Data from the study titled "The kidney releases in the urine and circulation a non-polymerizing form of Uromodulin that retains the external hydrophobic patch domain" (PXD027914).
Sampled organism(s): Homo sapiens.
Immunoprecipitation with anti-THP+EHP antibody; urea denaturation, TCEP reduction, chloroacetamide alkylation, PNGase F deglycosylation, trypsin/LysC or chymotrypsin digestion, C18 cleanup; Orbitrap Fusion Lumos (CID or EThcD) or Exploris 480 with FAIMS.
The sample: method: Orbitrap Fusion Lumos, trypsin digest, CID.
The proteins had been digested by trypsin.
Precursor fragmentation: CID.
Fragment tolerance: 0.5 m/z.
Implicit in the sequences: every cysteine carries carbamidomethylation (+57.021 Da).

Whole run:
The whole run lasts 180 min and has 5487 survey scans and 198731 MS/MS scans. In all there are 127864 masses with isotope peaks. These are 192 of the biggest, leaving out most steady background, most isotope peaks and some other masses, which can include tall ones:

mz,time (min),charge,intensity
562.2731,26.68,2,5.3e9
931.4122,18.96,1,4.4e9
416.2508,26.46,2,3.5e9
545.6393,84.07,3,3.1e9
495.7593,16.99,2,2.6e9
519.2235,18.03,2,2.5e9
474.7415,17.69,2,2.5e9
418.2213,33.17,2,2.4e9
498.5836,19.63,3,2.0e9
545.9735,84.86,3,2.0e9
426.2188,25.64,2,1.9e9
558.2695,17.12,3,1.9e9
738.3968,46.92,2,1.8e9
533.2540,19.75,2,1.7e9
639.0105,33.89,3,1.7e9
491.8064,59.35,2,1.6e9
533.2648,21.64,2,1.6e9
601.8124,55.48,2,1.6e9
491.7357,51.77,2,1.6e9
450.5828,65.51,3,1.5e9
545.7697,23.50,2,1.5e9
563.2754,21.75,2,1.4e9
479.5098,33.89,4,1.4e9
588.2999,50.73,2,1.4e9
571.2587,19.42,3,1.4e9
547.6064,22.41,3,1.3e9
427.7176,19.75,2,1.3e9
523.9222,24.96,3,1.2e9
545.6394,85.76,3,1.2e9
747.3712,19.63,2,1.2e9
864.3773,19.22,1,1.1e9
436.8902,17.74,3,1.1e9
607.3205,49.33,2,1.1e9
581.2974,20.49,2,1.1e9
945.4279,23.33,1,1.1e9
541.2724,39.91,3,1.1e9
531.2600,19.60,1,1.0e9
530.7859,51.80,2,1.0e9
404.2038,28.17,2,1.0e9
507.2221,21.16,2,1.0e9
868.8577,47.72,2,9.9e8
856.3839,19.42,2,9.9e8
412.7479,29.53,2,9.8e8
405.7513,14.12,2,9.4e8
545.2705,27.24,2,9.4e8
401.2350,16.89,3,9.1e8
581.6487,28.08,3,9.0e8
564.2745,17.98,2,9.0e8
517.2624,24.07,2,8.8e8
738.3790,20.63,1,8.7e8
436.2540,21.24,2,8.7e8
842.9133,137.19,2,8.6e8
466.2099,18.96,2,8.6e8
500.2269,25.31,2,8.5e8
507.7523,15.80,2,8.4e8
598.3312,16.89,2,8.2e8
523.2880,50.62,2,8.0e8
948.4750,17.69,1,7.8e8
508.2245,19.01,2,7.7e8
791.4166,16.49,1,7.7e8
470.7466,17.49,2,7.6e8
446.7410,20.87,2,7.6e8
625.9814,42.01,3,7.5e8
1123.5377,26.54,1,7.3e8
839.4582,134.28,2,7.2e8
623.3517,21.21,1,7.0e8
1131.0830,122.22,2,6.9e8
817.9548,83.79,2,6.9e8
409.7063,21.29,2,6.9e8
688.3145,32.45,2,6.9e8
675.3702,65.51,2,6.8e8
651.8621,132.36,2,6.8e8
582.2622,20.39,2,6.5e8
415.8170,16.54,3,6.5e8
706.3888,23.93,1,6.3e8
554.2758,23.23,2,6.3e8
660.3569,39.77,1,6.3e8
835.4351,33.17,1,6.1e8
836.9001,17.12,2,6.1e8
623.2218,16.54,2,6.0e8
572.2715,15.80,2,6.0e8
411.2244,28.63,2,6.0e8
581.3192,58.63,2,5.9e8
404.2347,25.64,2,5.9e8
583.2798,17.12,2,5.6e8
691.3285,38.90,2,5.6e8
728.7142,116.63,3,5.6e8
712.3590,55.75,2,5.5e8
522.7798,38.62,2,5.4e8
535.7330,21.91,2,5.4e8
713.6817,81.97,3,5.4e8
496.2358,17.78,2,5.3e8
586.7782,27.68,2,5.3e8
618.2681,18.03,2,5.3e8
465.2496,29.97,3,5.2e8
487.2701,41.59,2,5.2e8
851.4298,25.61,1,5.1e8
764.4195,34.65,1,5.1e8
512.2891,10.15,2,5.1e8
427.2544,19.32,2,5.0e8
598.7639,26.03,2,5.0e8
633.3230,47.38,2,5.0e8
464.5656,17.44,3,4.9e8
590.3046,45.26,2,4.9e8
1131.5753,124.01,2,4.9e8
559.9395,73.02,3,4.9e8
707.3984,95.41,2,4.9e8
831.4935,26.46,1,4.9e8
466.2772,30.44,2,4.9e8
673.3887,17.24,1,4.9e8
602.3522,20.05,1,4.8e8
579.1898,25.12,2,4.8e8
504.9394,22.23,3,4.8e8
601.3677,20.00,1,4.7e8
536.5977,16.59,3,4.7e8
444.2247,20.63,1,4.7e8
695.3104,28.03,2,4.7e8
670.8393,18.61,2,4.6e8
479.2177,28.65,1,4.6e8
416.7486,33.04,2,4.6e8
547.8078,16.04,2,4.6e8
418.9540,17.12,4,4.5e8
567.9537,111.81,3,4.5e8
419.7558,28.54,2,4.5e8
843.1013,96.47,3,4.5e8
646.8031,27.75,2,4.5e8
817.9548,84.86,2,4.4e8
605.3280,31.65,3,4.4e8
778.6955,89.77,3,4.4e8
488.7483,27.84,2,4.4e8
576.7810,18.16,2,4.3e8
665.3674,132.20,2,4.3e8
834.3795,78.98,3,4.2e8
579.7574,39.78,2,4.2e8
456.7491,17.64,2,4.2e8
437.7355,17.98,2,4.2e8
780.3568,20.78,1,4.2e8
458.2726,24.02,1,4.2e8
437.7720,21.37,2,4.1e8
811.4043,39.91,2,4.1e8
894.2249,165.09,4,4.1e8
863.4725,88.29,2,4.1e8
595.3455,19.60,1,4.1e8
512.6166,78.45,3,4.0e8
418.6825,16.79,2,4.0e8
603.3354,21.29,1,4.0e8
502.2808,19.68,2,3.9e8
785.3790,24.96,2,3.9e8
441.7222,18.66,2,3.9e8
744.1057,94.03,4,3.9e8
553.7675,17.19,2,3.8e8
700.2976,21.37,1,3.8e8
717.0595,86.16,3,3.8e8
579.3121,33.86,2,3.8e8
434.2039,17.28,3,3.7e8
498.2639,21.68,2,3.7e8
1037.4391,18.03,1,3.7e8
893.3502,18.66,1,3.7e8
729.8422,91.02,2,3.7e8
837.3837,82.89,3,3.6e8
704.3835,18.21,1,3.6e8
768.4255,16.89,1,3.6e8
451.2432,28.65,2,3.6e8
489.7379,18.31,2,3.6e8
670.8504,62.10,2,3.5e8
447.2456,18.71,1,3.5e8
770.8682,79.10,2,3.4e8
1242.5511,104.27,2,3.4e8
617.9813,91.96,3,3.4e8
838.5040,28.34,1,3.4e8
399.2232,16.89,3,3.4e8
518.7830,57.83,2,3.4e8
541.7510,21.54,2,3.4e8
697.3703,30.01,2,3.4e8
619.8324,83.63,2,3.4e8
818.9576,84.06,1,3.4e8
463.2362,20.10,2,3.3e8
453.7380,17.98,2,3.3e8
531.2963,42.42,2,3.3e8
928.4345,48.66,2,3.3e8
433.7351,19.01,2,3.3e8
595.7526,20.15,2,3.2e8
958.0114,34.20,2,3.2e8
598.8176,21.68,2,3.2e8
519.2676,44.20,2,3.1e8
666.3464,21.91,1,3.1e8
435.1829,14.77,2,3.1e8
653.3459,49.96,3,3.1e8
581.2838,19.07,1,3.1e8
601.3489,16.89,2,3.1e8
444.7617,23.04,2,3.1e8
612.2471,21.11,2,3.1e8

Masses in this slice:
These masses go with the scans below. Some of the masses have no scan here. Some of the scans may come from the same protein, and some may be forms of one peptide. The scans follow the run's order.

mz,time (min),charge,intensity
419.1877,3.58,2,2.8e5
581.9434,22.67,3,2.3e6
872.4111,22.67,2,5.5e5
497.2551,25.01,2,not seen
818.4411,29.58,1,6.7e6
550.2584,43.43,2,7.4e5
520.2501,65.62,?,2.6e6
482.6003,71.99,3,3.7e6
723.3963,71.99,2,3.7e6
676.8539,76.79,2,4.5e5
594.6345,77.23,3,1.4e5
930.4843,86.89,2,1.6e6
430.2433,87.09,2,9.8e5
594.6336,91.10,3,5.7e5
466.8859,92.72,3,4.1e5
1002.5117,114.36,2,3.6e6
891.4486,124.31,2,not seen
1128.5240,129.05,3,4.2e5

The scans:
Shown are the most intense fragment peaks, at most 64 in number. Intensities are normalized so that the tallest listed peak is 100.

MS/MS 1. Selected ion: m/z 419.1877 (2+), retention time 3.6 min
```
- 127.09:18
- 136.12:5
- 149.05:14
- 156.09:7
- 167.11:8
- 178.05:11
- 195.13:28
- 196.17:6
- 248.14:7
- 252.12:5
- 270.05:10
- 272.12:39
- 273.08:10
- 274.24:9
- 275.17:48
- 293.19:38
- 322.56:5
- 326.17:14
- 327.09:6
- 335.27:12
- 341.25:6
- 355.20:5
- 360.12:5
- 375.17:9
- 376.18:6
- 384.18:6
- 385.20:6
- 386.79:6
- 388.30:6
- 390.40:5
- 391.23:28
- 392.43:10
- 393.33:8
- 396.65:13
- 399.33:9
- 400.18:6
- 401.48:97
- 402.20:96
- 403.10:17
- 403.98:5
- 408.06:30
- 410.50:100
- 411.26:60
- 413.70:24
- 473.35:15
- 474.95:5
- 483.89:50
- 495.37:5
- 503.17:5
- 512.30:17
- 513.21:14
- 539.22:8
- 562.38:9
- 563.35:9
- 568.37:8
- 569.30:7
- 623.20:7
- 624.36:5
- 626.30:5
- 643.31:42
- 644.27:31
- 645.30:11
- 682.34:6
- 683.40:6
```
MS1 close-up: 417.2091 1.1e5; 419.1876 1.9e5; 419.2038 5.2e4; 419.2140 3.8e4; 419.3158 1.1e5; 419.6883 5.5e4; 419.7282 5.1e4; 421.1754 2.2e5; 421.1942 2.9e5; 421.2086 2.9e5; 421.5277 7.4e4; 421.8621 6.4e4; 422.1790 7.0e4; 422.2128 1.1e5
Labelled peaks:
156.09: y1 +H
270.05: y2 +N
399.33: y3 +E
512.30: y4 +L
643.31: y5 +M
195.13: b2 +GH
326.17: b3 +M
568.37: b5 +LE
682.34: b6 +N
252.12: y2-H2O
626.30: y5-NH3
167.11: a2
410.50: prec-H2O++
Assignment: GHMLENH, 99%

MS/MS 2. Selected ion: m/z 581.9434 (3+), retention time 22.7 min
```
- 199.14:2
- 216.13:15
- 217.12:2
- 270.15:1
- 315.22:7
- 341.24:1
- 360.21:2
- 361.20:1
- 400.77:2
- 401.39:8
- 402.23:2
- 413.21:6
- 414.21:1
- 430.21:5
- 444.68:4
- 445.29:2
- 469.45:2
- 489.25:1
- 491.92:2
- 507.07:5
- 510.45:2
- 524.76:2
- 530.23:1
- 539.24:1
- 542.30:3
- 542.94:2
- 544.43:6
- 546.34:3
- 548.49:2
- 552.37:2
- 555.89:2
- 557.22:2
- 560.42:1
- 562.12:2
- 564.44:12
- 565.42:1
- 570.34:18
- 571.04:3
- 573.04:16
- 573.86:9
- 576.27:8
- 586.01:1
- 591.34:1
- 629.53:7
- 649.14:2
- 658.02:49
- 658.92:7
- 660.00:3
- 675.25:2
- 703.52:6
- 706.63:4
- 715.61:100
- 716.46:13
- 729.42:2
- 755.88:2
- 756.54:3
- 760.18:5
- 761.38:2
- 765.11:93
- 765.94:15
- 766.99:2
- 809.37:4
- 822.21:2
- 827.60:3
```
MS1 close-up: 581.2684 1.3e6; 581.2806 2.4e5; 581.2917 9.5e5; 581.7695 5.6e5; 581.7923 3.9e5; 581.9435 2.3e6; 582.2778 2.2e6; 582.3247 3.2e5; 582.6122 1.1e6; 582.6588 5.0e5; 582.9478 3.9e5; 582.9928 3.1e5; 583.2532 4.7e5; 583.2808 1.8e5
Labelled peaks:
546.34: y5
629.53: y12++
658.02: y13++ +G
715.61: y14++ +D
315.22: b3 +INS
430.21: b4 +D
413.21: b4-NH3
576.27: prec-H2O+++
414.21: b4-NH3 iso1
Assignment: INSDGSSTSYADSVKGR, 99%

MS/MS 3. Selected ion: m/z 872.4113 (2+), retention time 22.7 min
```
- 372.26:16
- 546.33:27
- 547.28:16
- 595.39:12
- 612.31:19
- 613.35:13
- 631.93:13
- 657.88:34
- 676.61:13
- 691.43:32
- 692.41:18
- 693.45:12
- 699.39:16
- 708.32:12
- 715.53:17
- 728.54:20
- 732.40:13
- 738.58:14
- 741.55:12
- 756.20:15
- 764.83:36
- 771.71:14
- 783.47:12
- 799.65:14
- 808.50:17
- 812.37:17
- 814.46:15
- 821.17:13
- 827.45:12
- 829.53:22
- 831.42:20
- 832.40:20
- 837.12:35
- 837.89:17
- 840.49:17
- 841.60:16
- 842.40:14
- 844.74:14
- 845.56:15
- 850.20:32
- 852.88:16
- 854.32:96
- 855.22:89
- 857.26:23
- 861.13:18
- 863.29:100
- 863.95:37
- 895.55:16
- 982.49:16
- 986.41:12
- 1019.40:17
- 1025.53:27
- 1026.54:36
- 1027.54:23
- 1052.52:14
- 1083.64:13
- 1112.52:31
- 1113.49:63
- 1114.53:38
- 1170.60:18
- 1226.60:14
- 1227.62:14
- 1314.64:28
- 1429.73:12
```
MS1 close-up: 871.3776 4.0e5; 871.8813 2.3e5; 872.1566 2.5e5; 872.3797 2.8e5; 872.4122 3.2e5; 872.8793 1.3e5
Labelled peaks:
546.33: y5
732.40: y7 +AD
895.55: y8 +Y
982.49: y9 +S
1083.64: y10 +T
1170.60: y11 +S
1314.64: y13 +GS
657.88: y13++
1429.73: y14 +D
831.42: b9-H2O
832.40: b9-NH3
715.53: y14++ or y7-NH3
863.29: prec-H2O++
Assignment: INSDGSSTSYADSVKGR, 99%

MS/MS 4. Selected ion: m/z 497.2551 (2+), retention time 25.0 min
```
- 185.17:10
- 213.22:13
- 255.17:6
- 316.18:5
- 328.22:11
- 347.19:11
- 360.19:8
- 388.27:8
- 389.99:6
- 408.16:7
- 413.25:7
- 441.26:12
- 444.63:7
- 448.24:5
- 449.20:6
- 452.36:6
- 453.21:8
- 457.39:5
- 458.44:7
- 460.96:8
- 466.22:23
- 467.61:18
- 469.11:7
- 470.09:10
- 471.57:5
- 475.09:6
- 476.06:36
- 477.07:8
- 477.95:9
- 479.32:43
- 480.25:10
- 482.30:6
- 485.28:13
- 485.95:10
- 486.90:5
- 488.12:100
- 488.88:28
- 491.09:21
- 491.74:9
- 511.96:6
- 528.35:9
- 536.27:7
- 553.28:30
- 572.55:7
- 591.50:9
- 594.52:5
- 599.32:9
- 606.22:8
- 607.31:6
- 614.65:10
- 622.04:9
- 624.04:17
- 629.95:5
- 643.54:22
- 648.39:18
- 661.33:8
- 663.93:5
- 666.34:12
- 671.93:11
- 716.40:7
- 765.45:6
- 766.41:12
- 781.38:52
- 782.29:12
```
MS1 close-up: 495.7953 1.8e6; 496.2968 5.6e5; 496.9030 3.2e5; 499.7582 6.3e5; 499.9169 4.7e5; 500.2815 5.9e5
Labelled peaks:
466.22: y4
553.28: y5 +S
666.34: y6 +I
781.38: y7 +D
213.22: b2 +VI
328.22: b3 +D
441.26: b4 +I
528.35: b5 +S
448.24: y4-H2O
449.20: y4-NH3
536.27: y5-NH3
185.17: a2
413.25: a4
488.12: prec-H2O++
782.29: y7 iso1
Assignment: VIDISGSM[+15.9949]R, 99%

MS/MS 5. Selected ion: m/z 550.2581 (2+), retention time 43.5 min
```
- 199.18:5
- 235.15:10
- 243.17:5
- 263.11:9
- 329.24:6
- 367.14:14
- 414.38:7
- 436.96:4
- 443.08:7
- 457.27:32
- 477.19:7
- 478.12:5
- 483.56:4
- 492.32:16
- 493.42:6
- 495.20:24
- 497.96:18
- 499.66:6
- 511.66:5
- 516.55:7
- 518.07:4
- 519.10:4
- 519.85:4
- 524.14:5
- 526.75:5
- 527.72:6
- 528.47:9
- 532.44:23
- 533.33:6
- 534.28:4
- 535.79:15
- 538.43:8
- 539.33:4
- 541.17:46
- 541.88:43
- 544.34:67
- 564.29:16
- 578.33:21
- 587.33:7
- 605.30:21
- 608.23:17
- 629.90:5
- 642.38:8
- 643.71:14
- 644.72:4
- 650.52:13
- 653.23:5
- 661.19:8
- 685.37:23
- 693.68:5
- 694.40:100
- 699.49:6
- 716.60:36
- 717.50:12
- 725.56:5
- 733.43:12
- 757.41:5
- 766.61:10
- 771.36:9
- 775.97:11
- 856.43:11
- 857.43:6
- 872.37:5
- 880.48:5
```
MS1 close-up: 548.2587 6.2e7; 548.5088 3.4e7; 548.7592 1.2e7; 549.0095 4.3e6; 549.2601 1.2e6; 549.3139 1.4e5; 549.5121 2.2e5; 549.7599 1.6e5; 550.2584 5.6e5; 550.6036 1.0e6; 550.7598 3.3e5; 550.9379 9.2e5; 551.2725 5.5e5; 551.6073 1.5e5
Labelled peaks:
367.14: y3 +M[+15.9949]NS
495.20: y4 +Q
608.23: y5 +L
771.36: y6 +Y
329.24: b3 +NTL
492.32: b4 +Y
605.30: b5 +L
733.43: b6 +Q
880.48: b7 +M[+15.9949]
477.19: y4-H2O
199.18: b2-NH3
587.33: b5-H2O
541.17: prec-H2O++
493.42: b4 iso1
Assignment: NTLYLQM[+15.9949]NS, 99%

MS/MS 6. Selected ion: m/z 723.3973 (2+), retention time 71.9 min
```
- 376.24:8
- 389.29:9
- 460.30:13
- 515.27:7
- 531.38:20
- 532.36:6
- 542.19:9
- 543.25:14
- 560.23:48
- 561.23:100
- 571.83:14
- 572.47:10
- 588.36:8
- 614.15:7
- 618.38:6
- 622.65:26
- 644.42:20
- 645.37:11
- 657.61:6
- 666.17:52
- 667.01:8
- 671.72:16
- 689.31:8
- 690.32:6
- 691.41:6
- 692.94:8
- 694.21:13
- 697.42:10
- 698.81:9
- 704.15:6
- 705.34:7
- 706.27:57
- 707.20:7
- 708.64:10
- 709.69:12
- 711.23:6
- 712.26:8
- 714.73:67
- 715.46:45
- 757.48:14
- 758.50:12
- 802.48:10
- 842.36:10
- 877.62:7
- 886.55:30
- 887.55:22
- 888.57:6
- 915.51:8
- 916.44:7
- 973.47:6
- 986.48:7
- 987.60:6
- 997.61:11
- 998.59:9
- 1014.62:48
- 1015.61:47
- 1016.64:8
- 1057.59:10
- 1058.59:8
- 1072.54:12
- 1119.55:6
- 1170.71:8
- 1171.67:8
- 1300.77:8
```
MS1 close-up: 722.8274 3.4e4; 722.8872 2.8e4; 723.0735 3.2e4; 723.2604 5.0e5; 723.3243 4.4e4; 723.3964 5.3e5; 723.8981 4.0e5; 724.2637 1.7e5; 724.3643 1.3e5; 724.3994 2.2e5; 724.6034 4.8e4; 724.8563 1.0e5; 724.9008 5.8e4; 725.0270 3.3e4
Labelled peaks:
389.29: y3 +LEK
460.30: y4 +A
531.38: y5 +A
644.42: y6 +L
757.48: y7 +I
886.55: y8 +E
1014.62: y9 +Q
571.83: y10++ +K
622.65: y11++ +T
666.17: y12++ +S
560.23: b5
689.31: b6 +E
802.48: b7 +I
915.51: b8 +L
986.48: b9 +A
1057.59: b10 +A
1170.71: b11 +L
997.61: y9-NH3
542.19: b5-H2O
543.25: b5-NH3
714.73: prec-H2O++
645.37: y6 iso1
887.55: y8 iso1
1058.59: b10 iso1
Assignment: N[+0.9840]STKQEILAALEK, 70% / NSTKQ[+0.9840]EILAALEK, 25%
The peaks do not settle the modification site.

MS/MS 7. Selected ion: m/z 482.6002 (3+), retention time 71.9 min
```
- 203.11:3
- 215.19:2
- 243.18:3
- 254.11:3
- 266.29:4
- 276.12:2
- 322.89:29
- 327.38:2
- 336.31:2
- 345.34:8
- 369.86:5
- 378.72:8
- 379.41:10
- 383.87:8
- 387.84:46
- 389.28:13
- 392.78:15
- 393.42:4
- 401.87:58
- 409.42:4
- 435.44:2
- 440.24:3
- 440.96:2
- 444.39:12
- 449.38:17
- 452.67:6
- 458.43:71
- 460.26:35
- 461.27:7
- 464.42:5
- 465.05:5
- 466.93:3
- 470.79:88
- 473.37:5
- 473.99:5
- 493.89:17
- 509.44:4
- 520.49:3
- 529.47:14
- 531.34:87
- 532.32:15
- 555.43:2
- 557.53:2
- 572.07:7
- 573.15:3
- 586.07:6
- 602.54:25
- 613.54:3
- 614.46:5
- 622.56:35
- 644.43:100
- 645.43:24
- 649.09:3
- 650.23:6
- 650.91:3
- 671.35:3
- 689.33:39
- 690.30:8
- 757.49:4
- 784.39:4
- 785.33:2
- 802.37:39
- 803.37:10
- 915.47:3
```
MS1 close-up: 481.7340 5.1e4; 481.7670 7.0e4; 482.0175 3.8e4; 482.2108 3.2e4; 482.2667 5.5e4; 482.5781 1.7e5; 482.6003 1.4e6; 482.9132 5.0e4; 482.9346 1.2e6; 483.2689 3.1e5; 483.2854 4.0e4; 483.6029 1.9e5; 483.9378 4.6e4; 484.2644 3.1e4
Labelled peaks:
389.28: y3 +LEK
460.26: y4 +A
531.34: y5 +A
644.43: y6 +L
322.89: y6++
757.49: y7 +I
379.41: y7++
622.56: y11++
203.11: b2 +N[+0.9840]S
689.33: b6
345.34: b6++
802.37: b7 +I
401.87: b7++
915.47: b8 +L
458.43: b8++
493.89: b9++ +A
529.47: b10++ +A
671.35: b6-H2O
784.39: b7-H2O
392.78: b7-H2O++
449.38: b8-H2O++
461.27: y4 iso1
645.43: y6 iso1
690.30: b6 iso1
785.33: b7-H2O iso1
803.37: b7 iso1
Assignment: N[+0.9840]STKQEILAALEK, 85% / NSTKQ[+0.9840]EILAALEK, 10%
The peaks do not settle the modification site.

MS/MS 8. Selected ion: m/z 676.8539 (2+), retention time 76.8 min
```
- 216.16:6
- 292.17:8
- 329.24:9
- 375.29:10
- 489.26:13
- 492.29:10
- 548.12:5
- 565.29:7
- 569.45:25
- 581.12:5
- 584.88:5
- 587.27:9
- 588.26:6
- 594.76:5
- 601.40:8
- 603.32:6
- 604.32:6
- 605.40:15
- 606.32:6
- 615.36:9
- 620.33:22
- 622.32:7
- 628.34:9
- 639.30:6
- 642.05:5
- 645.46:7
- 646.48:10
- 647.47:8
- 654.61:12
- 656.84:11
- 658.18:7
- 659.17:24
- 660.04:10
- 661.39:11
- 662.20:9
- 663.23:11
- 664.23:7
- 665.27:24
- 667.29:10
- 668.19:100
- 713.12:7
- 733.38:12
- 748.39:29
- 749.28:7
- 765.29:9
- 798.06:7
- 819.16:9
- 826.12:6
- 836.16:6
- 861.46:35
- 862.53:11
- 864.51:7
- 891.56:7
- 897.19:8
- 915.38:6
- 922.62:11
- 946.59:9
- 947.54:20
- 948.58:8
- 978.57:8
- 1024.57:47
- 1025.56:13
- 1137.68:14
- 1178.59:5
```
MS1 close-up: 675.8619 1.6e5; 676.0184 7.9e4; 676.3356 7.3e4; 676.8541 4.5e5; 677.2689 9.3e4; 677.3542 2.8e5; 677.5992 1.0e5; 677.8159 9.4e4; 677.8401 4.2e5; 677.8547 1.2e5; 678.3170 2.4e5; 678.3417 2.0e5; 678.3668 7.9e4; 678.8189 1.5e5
Compared with scan 5, the neutral mass is about 253.19 Da heavier. Recurring here: that scan's b3, b4, b5 and b6. Shifted by that mass: scan 5's y3 to 620.33 (y5 here), y4 to 748.39 (y6 here), y5 to 861.46 (y7 here), y6 to 1024.57 (y8 here).
Labelled peaks:
375.29: y3 +SLR
489.26: y4 +N
620.33: y5 +M
748.39: y6 +Q
861.46: y7 +L
1024.57: y8 +Y
1137.68: y9 +L
569.45: y9++
216.16: b2 +NT
329.24: b3 +L
492.29: b4 +Y
605.40: b5 +L
733.38: b6 +Q
864.51: b7 +M
978.57: b8 +N
1178.59: b10 +SL
603.32: y5-NH3
587.27: b5-H2O
668.19: prec-H2O++
606.32: b5 iso1
749.28: y6 iso1
862.53: y7 iso1
1025.56: y8 iso1
Assignment: NTLYLQMNSLR, 99%

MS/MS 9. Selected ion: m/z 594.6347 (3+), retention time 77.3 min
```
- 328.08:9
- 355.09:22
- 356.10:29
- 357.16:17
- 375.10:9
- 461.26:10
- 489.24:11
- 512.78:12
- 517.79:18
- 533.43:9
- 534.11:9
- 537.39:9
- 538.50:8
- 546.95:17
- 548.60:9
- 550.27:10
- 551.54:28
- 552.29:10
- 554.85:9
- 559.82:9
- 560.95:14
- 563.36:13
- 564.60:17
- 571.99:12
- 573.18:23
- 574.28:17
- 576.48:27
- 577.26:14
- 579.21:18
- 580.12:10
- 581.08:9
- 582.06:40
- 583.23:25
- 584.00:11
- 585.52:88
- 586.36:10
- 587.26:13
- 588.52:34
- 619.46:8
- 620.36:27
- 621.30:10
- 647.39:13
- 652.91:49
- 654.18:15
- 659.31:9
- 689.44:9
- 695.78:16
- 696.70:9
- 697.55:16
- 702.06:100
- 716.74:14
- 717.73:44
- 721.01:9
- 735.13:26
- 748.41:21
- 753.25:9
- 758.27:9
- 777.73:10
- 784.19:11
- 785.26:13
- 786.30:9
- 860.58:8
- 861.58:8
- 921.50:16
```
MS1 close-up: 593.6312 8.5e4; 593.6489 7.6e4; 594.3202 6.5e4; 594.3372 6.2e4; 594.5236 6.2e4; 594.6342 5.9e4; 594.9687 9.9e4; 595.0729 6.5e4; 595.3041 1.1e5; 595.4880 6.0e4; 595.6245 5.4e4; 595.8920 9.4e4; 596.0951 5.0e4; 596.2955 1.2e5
Labelled peaks:
489.24: y4
620.36: y5 +M
748.41: y6 +Q
861.58: y7 +L
512.78: y8++ +Y
758.27: b7
921.50: b8 +Y
461.26: b8++
517.79: b9++ +L
582.06: b10++ +Q
647.39: b11++ +M
588.52: prec-H2O+++
621.30: y5 iso1
Assignment: DN[+0.9840]AKNTLYLQMNSLR, 50% / DNAKN[+0.9840]TLYLQMNSLR, 45%
The peaks do not settle the modification site.

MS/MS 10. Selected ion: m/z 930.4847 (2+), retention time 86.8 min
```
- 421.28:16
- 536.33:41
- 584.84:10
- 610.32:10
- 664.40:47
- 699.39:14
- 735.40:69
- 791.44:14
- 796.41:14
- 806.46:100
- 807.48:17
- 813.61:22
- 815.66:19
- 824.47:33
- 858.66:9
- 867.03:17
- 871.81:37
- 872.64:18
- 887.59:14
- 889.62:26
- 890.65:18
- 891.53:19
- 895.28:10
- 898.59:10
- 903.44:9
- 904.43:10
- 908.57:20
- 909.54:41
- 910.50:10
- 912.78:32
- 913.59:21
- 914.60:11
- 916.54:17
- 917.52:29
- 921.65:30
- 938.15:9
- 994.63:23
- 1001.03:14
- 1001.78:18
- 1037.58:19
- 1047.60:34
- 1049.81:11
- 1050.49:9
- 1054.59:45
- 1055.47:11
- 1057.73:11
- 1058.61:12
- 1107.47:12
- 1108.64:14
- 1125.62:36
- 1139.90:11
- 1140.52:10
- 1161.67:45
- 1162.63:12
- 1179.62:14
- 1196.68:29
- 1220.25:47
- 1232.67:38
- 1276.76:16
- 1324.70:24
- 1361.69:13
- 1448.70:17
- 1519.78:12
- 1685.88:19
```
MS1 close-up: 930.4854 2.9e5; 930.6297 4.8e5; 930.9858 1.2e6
Labelled peaks:
421.28: y3 +FVR
536.33: y4 +D
664.40: y5 +Q
735.40: y6 +A
806.46: y7 +A
1047.60: y9 +LQ
1161.67: y10 +N
1232.67: y11 +A
1361.69: y12 +E
1448.70: y13 +S
1519.78: y14 +A
824.47: y15++ +Q
699.39: b7
1054.59: b10 +NLQ
1125.62: b11 +A
1196.68: b12 +A
1324.70: b13 +Q
1685.88: b16 +DFV
916.54: y8-H2O
917.52: y8-NH3
610.32: b6-H2O
796.41: b8-NH3
908.57: b9-H2O
909.54: b9-NH3
1037.58: b10-NH3
1108.64: b11-NH3
1179.62: b12-NH3
898.59: a9
921.65: prec-H2O++
807.48: y7 iso1
910.50: b9-NH3 iso1
1055.47: b10 iso1
1162.63: y10 iso1
Assignment: LVQASEANLQAAQDFVR, 99%

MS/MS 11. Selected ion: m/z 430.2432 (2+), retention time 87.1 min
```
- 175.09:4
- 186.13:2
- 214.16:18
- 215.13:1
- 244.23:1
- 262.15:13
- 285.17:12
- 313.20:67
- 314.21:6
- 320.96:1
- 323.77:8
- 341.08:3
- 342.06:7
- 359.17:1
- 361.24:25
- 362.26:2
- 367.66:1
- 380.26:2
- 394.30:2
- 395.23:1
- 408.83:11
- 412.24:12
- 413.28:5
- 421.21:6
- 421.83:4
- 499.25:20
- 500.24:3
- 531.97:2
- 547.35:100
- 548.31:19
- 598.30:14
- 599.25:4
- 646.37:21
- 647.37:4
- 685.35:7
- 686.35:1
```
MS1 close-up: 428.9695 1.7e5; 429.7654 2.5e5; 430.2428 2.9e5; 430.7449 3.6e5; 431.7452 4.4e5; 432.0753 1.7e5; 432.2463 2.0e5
Labelled peaks:
175.09: y1 +R
262.15: y2 +S
361.24: y3 +V
547.35: y4 +W
646.37: y5 +V
323.77: y5++
380.26: y6++ +L
214.16: b2 +[+43.0058]-GL
313.20: b3 +V
499.25: b4 +W
598.30: b5 +V
685.35: b6 +S
186.13: a2
285.17: a3
421.21: prec-H2O++
362.26: y3 iso1
500.24: b4 iso1
548.31: y4 iso1
599.25: b5 iso1
647.37: y5 iso1
686.35: b6 iso1
Assignment: [+43.0058]-GLVWVSR, 90%

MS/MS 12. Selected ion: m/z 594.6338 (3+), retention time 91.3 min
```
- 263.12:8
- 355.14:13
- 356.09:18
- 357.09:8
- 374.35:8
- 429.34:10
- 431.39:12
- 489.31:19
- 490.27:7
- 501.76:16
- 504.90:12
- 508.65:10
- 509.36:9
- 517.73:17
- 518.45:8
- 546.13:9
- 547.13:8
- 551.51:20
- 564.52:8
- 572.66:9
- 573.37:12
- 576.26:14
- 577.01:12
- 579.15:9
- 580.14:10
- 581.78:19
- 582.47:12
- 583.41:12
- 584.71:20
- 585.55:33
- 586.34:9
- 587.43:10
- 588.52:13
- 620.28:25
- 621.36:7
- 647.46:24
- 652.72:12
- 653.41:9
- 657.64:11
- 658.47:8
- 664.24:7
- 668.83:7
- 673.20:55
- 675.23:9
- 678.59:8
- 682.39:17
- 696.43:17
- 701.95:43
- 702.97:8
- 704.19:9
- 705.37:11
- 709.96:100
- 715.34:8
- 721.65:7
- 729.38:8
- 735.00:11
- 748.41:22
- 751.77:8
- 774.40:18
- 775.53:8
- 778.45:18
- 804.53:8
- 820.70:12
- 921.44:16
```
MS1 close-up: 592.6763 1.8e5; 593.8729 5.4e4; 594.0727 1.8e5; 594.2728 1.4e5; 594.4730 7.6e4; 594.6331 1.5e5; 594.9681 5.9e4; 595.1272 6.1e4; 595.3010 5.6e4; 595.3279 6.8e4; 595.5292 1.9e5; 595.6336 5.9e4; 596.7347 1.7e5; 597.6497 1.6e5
Against scan 8, this peptide measures about 429.19 Da heavier. Recurring here: that scan's y4, y5 and y6. Moved by the same mass: that scan's b4 to 921.44 (b8 here).
Labelled peaks:
489.31: y4
620.28: y5 +M
748.41: y6 +Q
431.39: y7++ +L
429.34: b4
921.44: b8
517.73: b9++ +L
581.78: b10++ +Q
647.46: b11++ +M
804.53: b14++ +NSL
490.27: y4 iso1
621.36: y5 iso1
Assignment: DNAKN[+0.9840]TLYLQMNSLR, 60% / DN[+0.9840]AKNTLYLQMNSLR, 30%
The peaks do not settle the modification site.

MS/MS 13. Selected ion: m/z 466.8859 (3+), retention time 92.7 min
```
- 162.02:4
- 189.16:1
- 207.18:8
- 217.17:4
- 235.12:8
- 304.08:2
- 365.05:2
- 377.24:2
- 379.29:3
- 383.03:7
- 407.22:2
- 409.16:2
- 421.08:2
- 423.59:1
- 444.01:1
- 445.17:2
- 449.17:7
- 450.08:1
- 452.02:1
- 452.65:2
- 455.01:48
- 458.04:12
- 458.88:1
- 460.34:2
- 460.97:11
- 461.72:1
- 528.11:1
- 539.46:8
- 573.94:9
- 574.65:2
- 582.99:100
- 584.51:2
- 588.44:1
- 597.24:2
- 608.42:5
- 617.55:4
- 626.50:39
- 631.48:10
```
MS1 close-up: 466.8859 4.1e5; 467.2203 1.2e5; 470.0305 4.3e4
Labelled peaks:
458.04: y6++
539.46: y7++ +Y
582.99: y8++ +S
626.50: y9++ +S
235.12: b2 +FS
573.94: y8-H2O++
217.17: b2-H2O
304.08: b3-H2O
207.18: a2
460.97: prec-H2O+++
Assignment: FSSYWMHWVR, 99%

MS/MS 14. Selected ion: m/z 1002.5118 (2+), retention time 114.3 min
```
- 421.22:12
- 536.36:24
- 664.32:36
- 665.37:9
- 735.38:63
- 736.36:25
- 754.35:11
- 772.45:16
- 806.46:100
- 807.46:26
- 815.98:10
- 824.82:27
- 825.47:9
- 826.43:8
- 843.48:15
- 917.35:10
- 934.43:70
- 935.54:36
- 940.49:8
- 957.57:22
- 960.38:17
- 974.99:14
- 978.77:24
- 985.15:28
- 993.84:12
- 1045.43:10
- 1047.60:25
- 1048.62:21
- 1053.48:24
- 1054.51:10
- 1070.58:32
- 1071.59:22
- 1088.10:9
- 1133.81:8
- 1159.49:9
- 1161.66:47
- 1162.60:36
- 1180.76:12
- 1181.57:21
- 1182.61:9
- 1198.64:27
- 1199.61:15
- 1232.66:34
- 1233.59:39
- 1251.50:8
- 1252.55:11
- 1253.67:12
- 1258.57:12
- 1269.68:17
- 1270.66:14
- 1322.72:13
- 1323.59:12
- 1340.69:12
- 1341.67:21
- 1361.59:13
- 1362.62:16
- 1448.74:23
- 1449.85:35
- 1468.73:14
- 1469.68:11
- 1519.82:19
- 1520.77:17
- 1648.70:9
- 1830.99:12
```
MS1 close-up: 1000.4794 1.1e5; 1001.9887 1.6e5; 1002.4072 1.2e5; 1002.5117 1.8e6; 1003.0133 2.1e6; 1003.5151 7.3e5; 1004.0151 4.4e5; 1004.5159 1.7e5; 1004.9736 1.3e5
Relative to scan 10, the neutral mass is about 144.05 Da heavier. The peaks in common include scan 10's y6, y7, y9, y10, y11, y12, y13 and y14. Moved by the same mass: that scan's b7 to 843.48 (b9 here), b10 to 1198.64 (b12 here), b11 to 1269.68 (b13 here), b12 to 1340.69 (b14 here), b13 to 1468.73 (b15 here).
Labelled peaks:
421.22: y3 +FVR
536.36: y4 +D
664.32: y5 +Q
735.38: y6 +A
806.46: y7 +A
934.43: y8 +Q
1047.60: y9 +L
1161.66: y10 +N
1232.66: y11 +A
1361.59: y12 +E
1448.74: y13 +S
1519.82: y14 +A
772.45: b8
843.48: b9 +A
957.57: b10 +N
1070.58: b11 +L
1198.64: b12 +Q
1269.68: b13 +A
1340.69: b14 +A
1468.73: b15 +Q
754.35: b8-H2O
825.47: b9-H2O
940.49: b10-NH3
1053.48: b11-NH3
1181.57: b12-NH3
1322.72: b14-H2O
993.84: prec-H2O++
665.37: y5 iso1
736.36: y6 iso1
807.46: y7 iso1
935.54: y8 iso1
1048.62: y9 iso1
1054.51: b11-NH3 iso1
1071.59: b11 iso1
1162.60: y10 iso1
1182.61: b12-NH3 iso1
1199.61: b12 iso1
1270.66: b13 iso1
1323.59: b14-H2O iso1
1469.68: b15 iso1
1520.77: y14 iso1
Assignment: GSLVQASEANLQAAQDFVR, 99%

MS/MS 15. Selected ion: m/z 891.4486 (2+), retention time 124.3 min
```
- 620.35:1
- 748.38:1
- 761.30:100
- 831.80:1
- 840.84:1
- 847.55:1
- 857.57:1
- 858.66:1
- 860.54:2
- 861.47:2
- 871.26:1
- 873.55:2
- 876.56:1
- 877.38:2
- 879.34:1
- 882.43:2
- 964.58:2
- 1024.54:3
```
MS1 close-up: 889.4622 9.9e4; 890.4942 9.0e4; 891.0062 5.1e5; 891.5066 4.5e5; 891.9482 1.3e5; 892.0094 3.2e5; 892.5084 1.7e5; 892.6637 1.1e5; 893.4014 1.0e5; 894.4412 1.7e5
Labelled peaks:
1024.54: y8
882.43: prec-H2O++
Assignment: DNAKN[+0.9840]TLYLQMNSLR, 45% / DN[+0.9840]AKNTLYLQMNSLR, 35%
The peaks do not settle the modification site.

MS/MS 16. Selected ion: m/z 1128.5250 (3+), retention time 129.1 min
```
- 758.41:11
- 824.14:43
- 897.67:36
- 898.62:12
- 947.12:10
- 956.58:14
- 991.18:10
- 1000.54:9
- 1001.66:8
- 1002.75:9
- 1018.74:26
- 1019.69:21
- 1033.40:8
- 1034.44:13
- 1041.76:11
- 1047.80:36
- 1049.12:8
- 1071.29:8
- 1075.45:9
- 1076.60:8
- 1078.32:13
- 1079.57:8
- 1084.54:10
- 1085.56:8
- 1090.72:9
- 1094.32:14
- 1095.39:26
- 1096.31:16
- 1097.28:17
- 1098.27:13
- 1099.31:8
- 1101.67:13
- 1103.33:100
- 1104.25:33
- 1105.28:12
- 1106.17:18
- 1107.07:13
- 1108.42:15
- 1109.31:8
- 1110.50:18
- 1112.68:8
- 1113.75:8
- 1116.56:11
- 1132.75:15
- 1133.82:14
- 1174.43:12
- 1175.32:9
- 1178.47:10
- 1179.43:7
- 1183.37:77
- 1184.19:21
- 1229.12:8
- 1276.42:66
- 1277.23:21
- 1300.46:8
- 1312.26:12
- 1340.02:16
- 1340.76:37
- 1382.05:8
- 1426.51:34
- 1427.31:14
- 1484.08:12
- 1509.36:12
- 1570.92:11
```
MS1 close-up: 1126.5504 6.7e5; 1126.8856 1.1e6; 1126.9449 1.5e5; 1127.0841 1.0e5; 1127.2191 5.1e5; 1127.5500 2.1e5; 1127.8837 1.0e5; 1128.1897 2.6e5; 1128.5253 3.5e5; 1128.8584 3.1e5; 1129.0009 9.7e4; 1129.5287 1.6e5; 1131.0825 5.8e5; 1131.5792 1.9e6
Labelled peaks:
758.41: y6
1034.44: y8 +YL
824.14: y13++
897.67: y14++ +F
947.12: y15++ +V
1103.33: y19++
1183.37: y20++ +C
1276.42: y21++ +W
1340.02: y23++ +GA
1570.92: y28++
1047.80: y28+++
1090.72: y29+++ +E
1178.47: b11
1110.50: b21++
1101.67: b21-H2O++
1426.51: y25++ or b26++
1484.08: b27++ or y26++
1179.43: b11 iso1
Assignment: LESSDGDGAWCPAGSVFPKEEEYLQVDLQR with an M+1 precursor, 90%

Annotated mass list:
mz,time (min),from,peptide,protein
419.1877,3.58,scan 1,GHMLENH,ITIH1
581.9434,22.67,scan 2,INSDGSSTSYADSVKGR,IGHV3-74
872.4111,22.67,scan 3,INSDGSSTSYADSVKGR,IGHV3-74
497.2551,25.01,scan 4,VIDISGSM[+15.9949]R,ITIH1
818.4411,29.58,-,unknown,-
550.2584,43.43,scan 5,NTLYLQM[+15.9949]NS,IGHV3-74 (or a close relative)
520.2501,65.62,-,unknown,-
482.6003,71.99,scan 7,N[+0.9840]STKQEILAALEK (site uncertain),PSAP
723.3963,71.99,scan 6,N[+0.9840]STKQEILAALEK (site uncertain),PSAP
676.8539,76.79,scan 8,NTLYLQMNSLR,IGHV3-74 (or a close relative)
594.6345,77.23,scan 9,DN[+0.9840]AKNTLYLQMNSLR (site uncertain),IGHV3-74
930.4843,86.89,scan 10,LVQASEANLQAAQDFVR,ITIH1
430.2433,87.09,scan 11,[+43.0058]-GLVWVSR,IGHV3-74
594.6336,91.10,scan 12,DNAKN[+0.9840]TLYLQMNSLR (site uncertain),IGHV3-74
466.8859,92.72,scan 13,FSSYWMHWVR,IGHV3-74
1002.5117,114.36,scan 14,GSLVQASEANLQAAQDFVR,ITIH1
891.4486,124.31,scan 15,DNAKN[+0.9840]TLYLQMNSLR (only a guess),"IGHV3-74, if the peptide is right"
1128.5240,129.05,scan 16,LESSDGDGAWCPAGSVFPKEEEYLQVDLQR with an M+1 precursor,DDR1

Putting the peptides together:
- Scans 1, 4, 10 and 14: 4 peptides of Inter-alpha-trypsin inhibitor heavy chain H1 (ITIH1, P19827). These scans cover residues 296-304, 342-360 and 555-561 of its 911 residues.
- Scans 2, 3, 5, 8, 9, 11, 12 and 13: 6 peptides of Immunoglobulin heavy variable 3-74 (IGHV3-74, A0A0B4J1X5). These scans cover residues 48-57, 63-86 and 92-106 of its 117 residues. 2 of the peptides could also come from a close relative. Scan 15 may belong here too.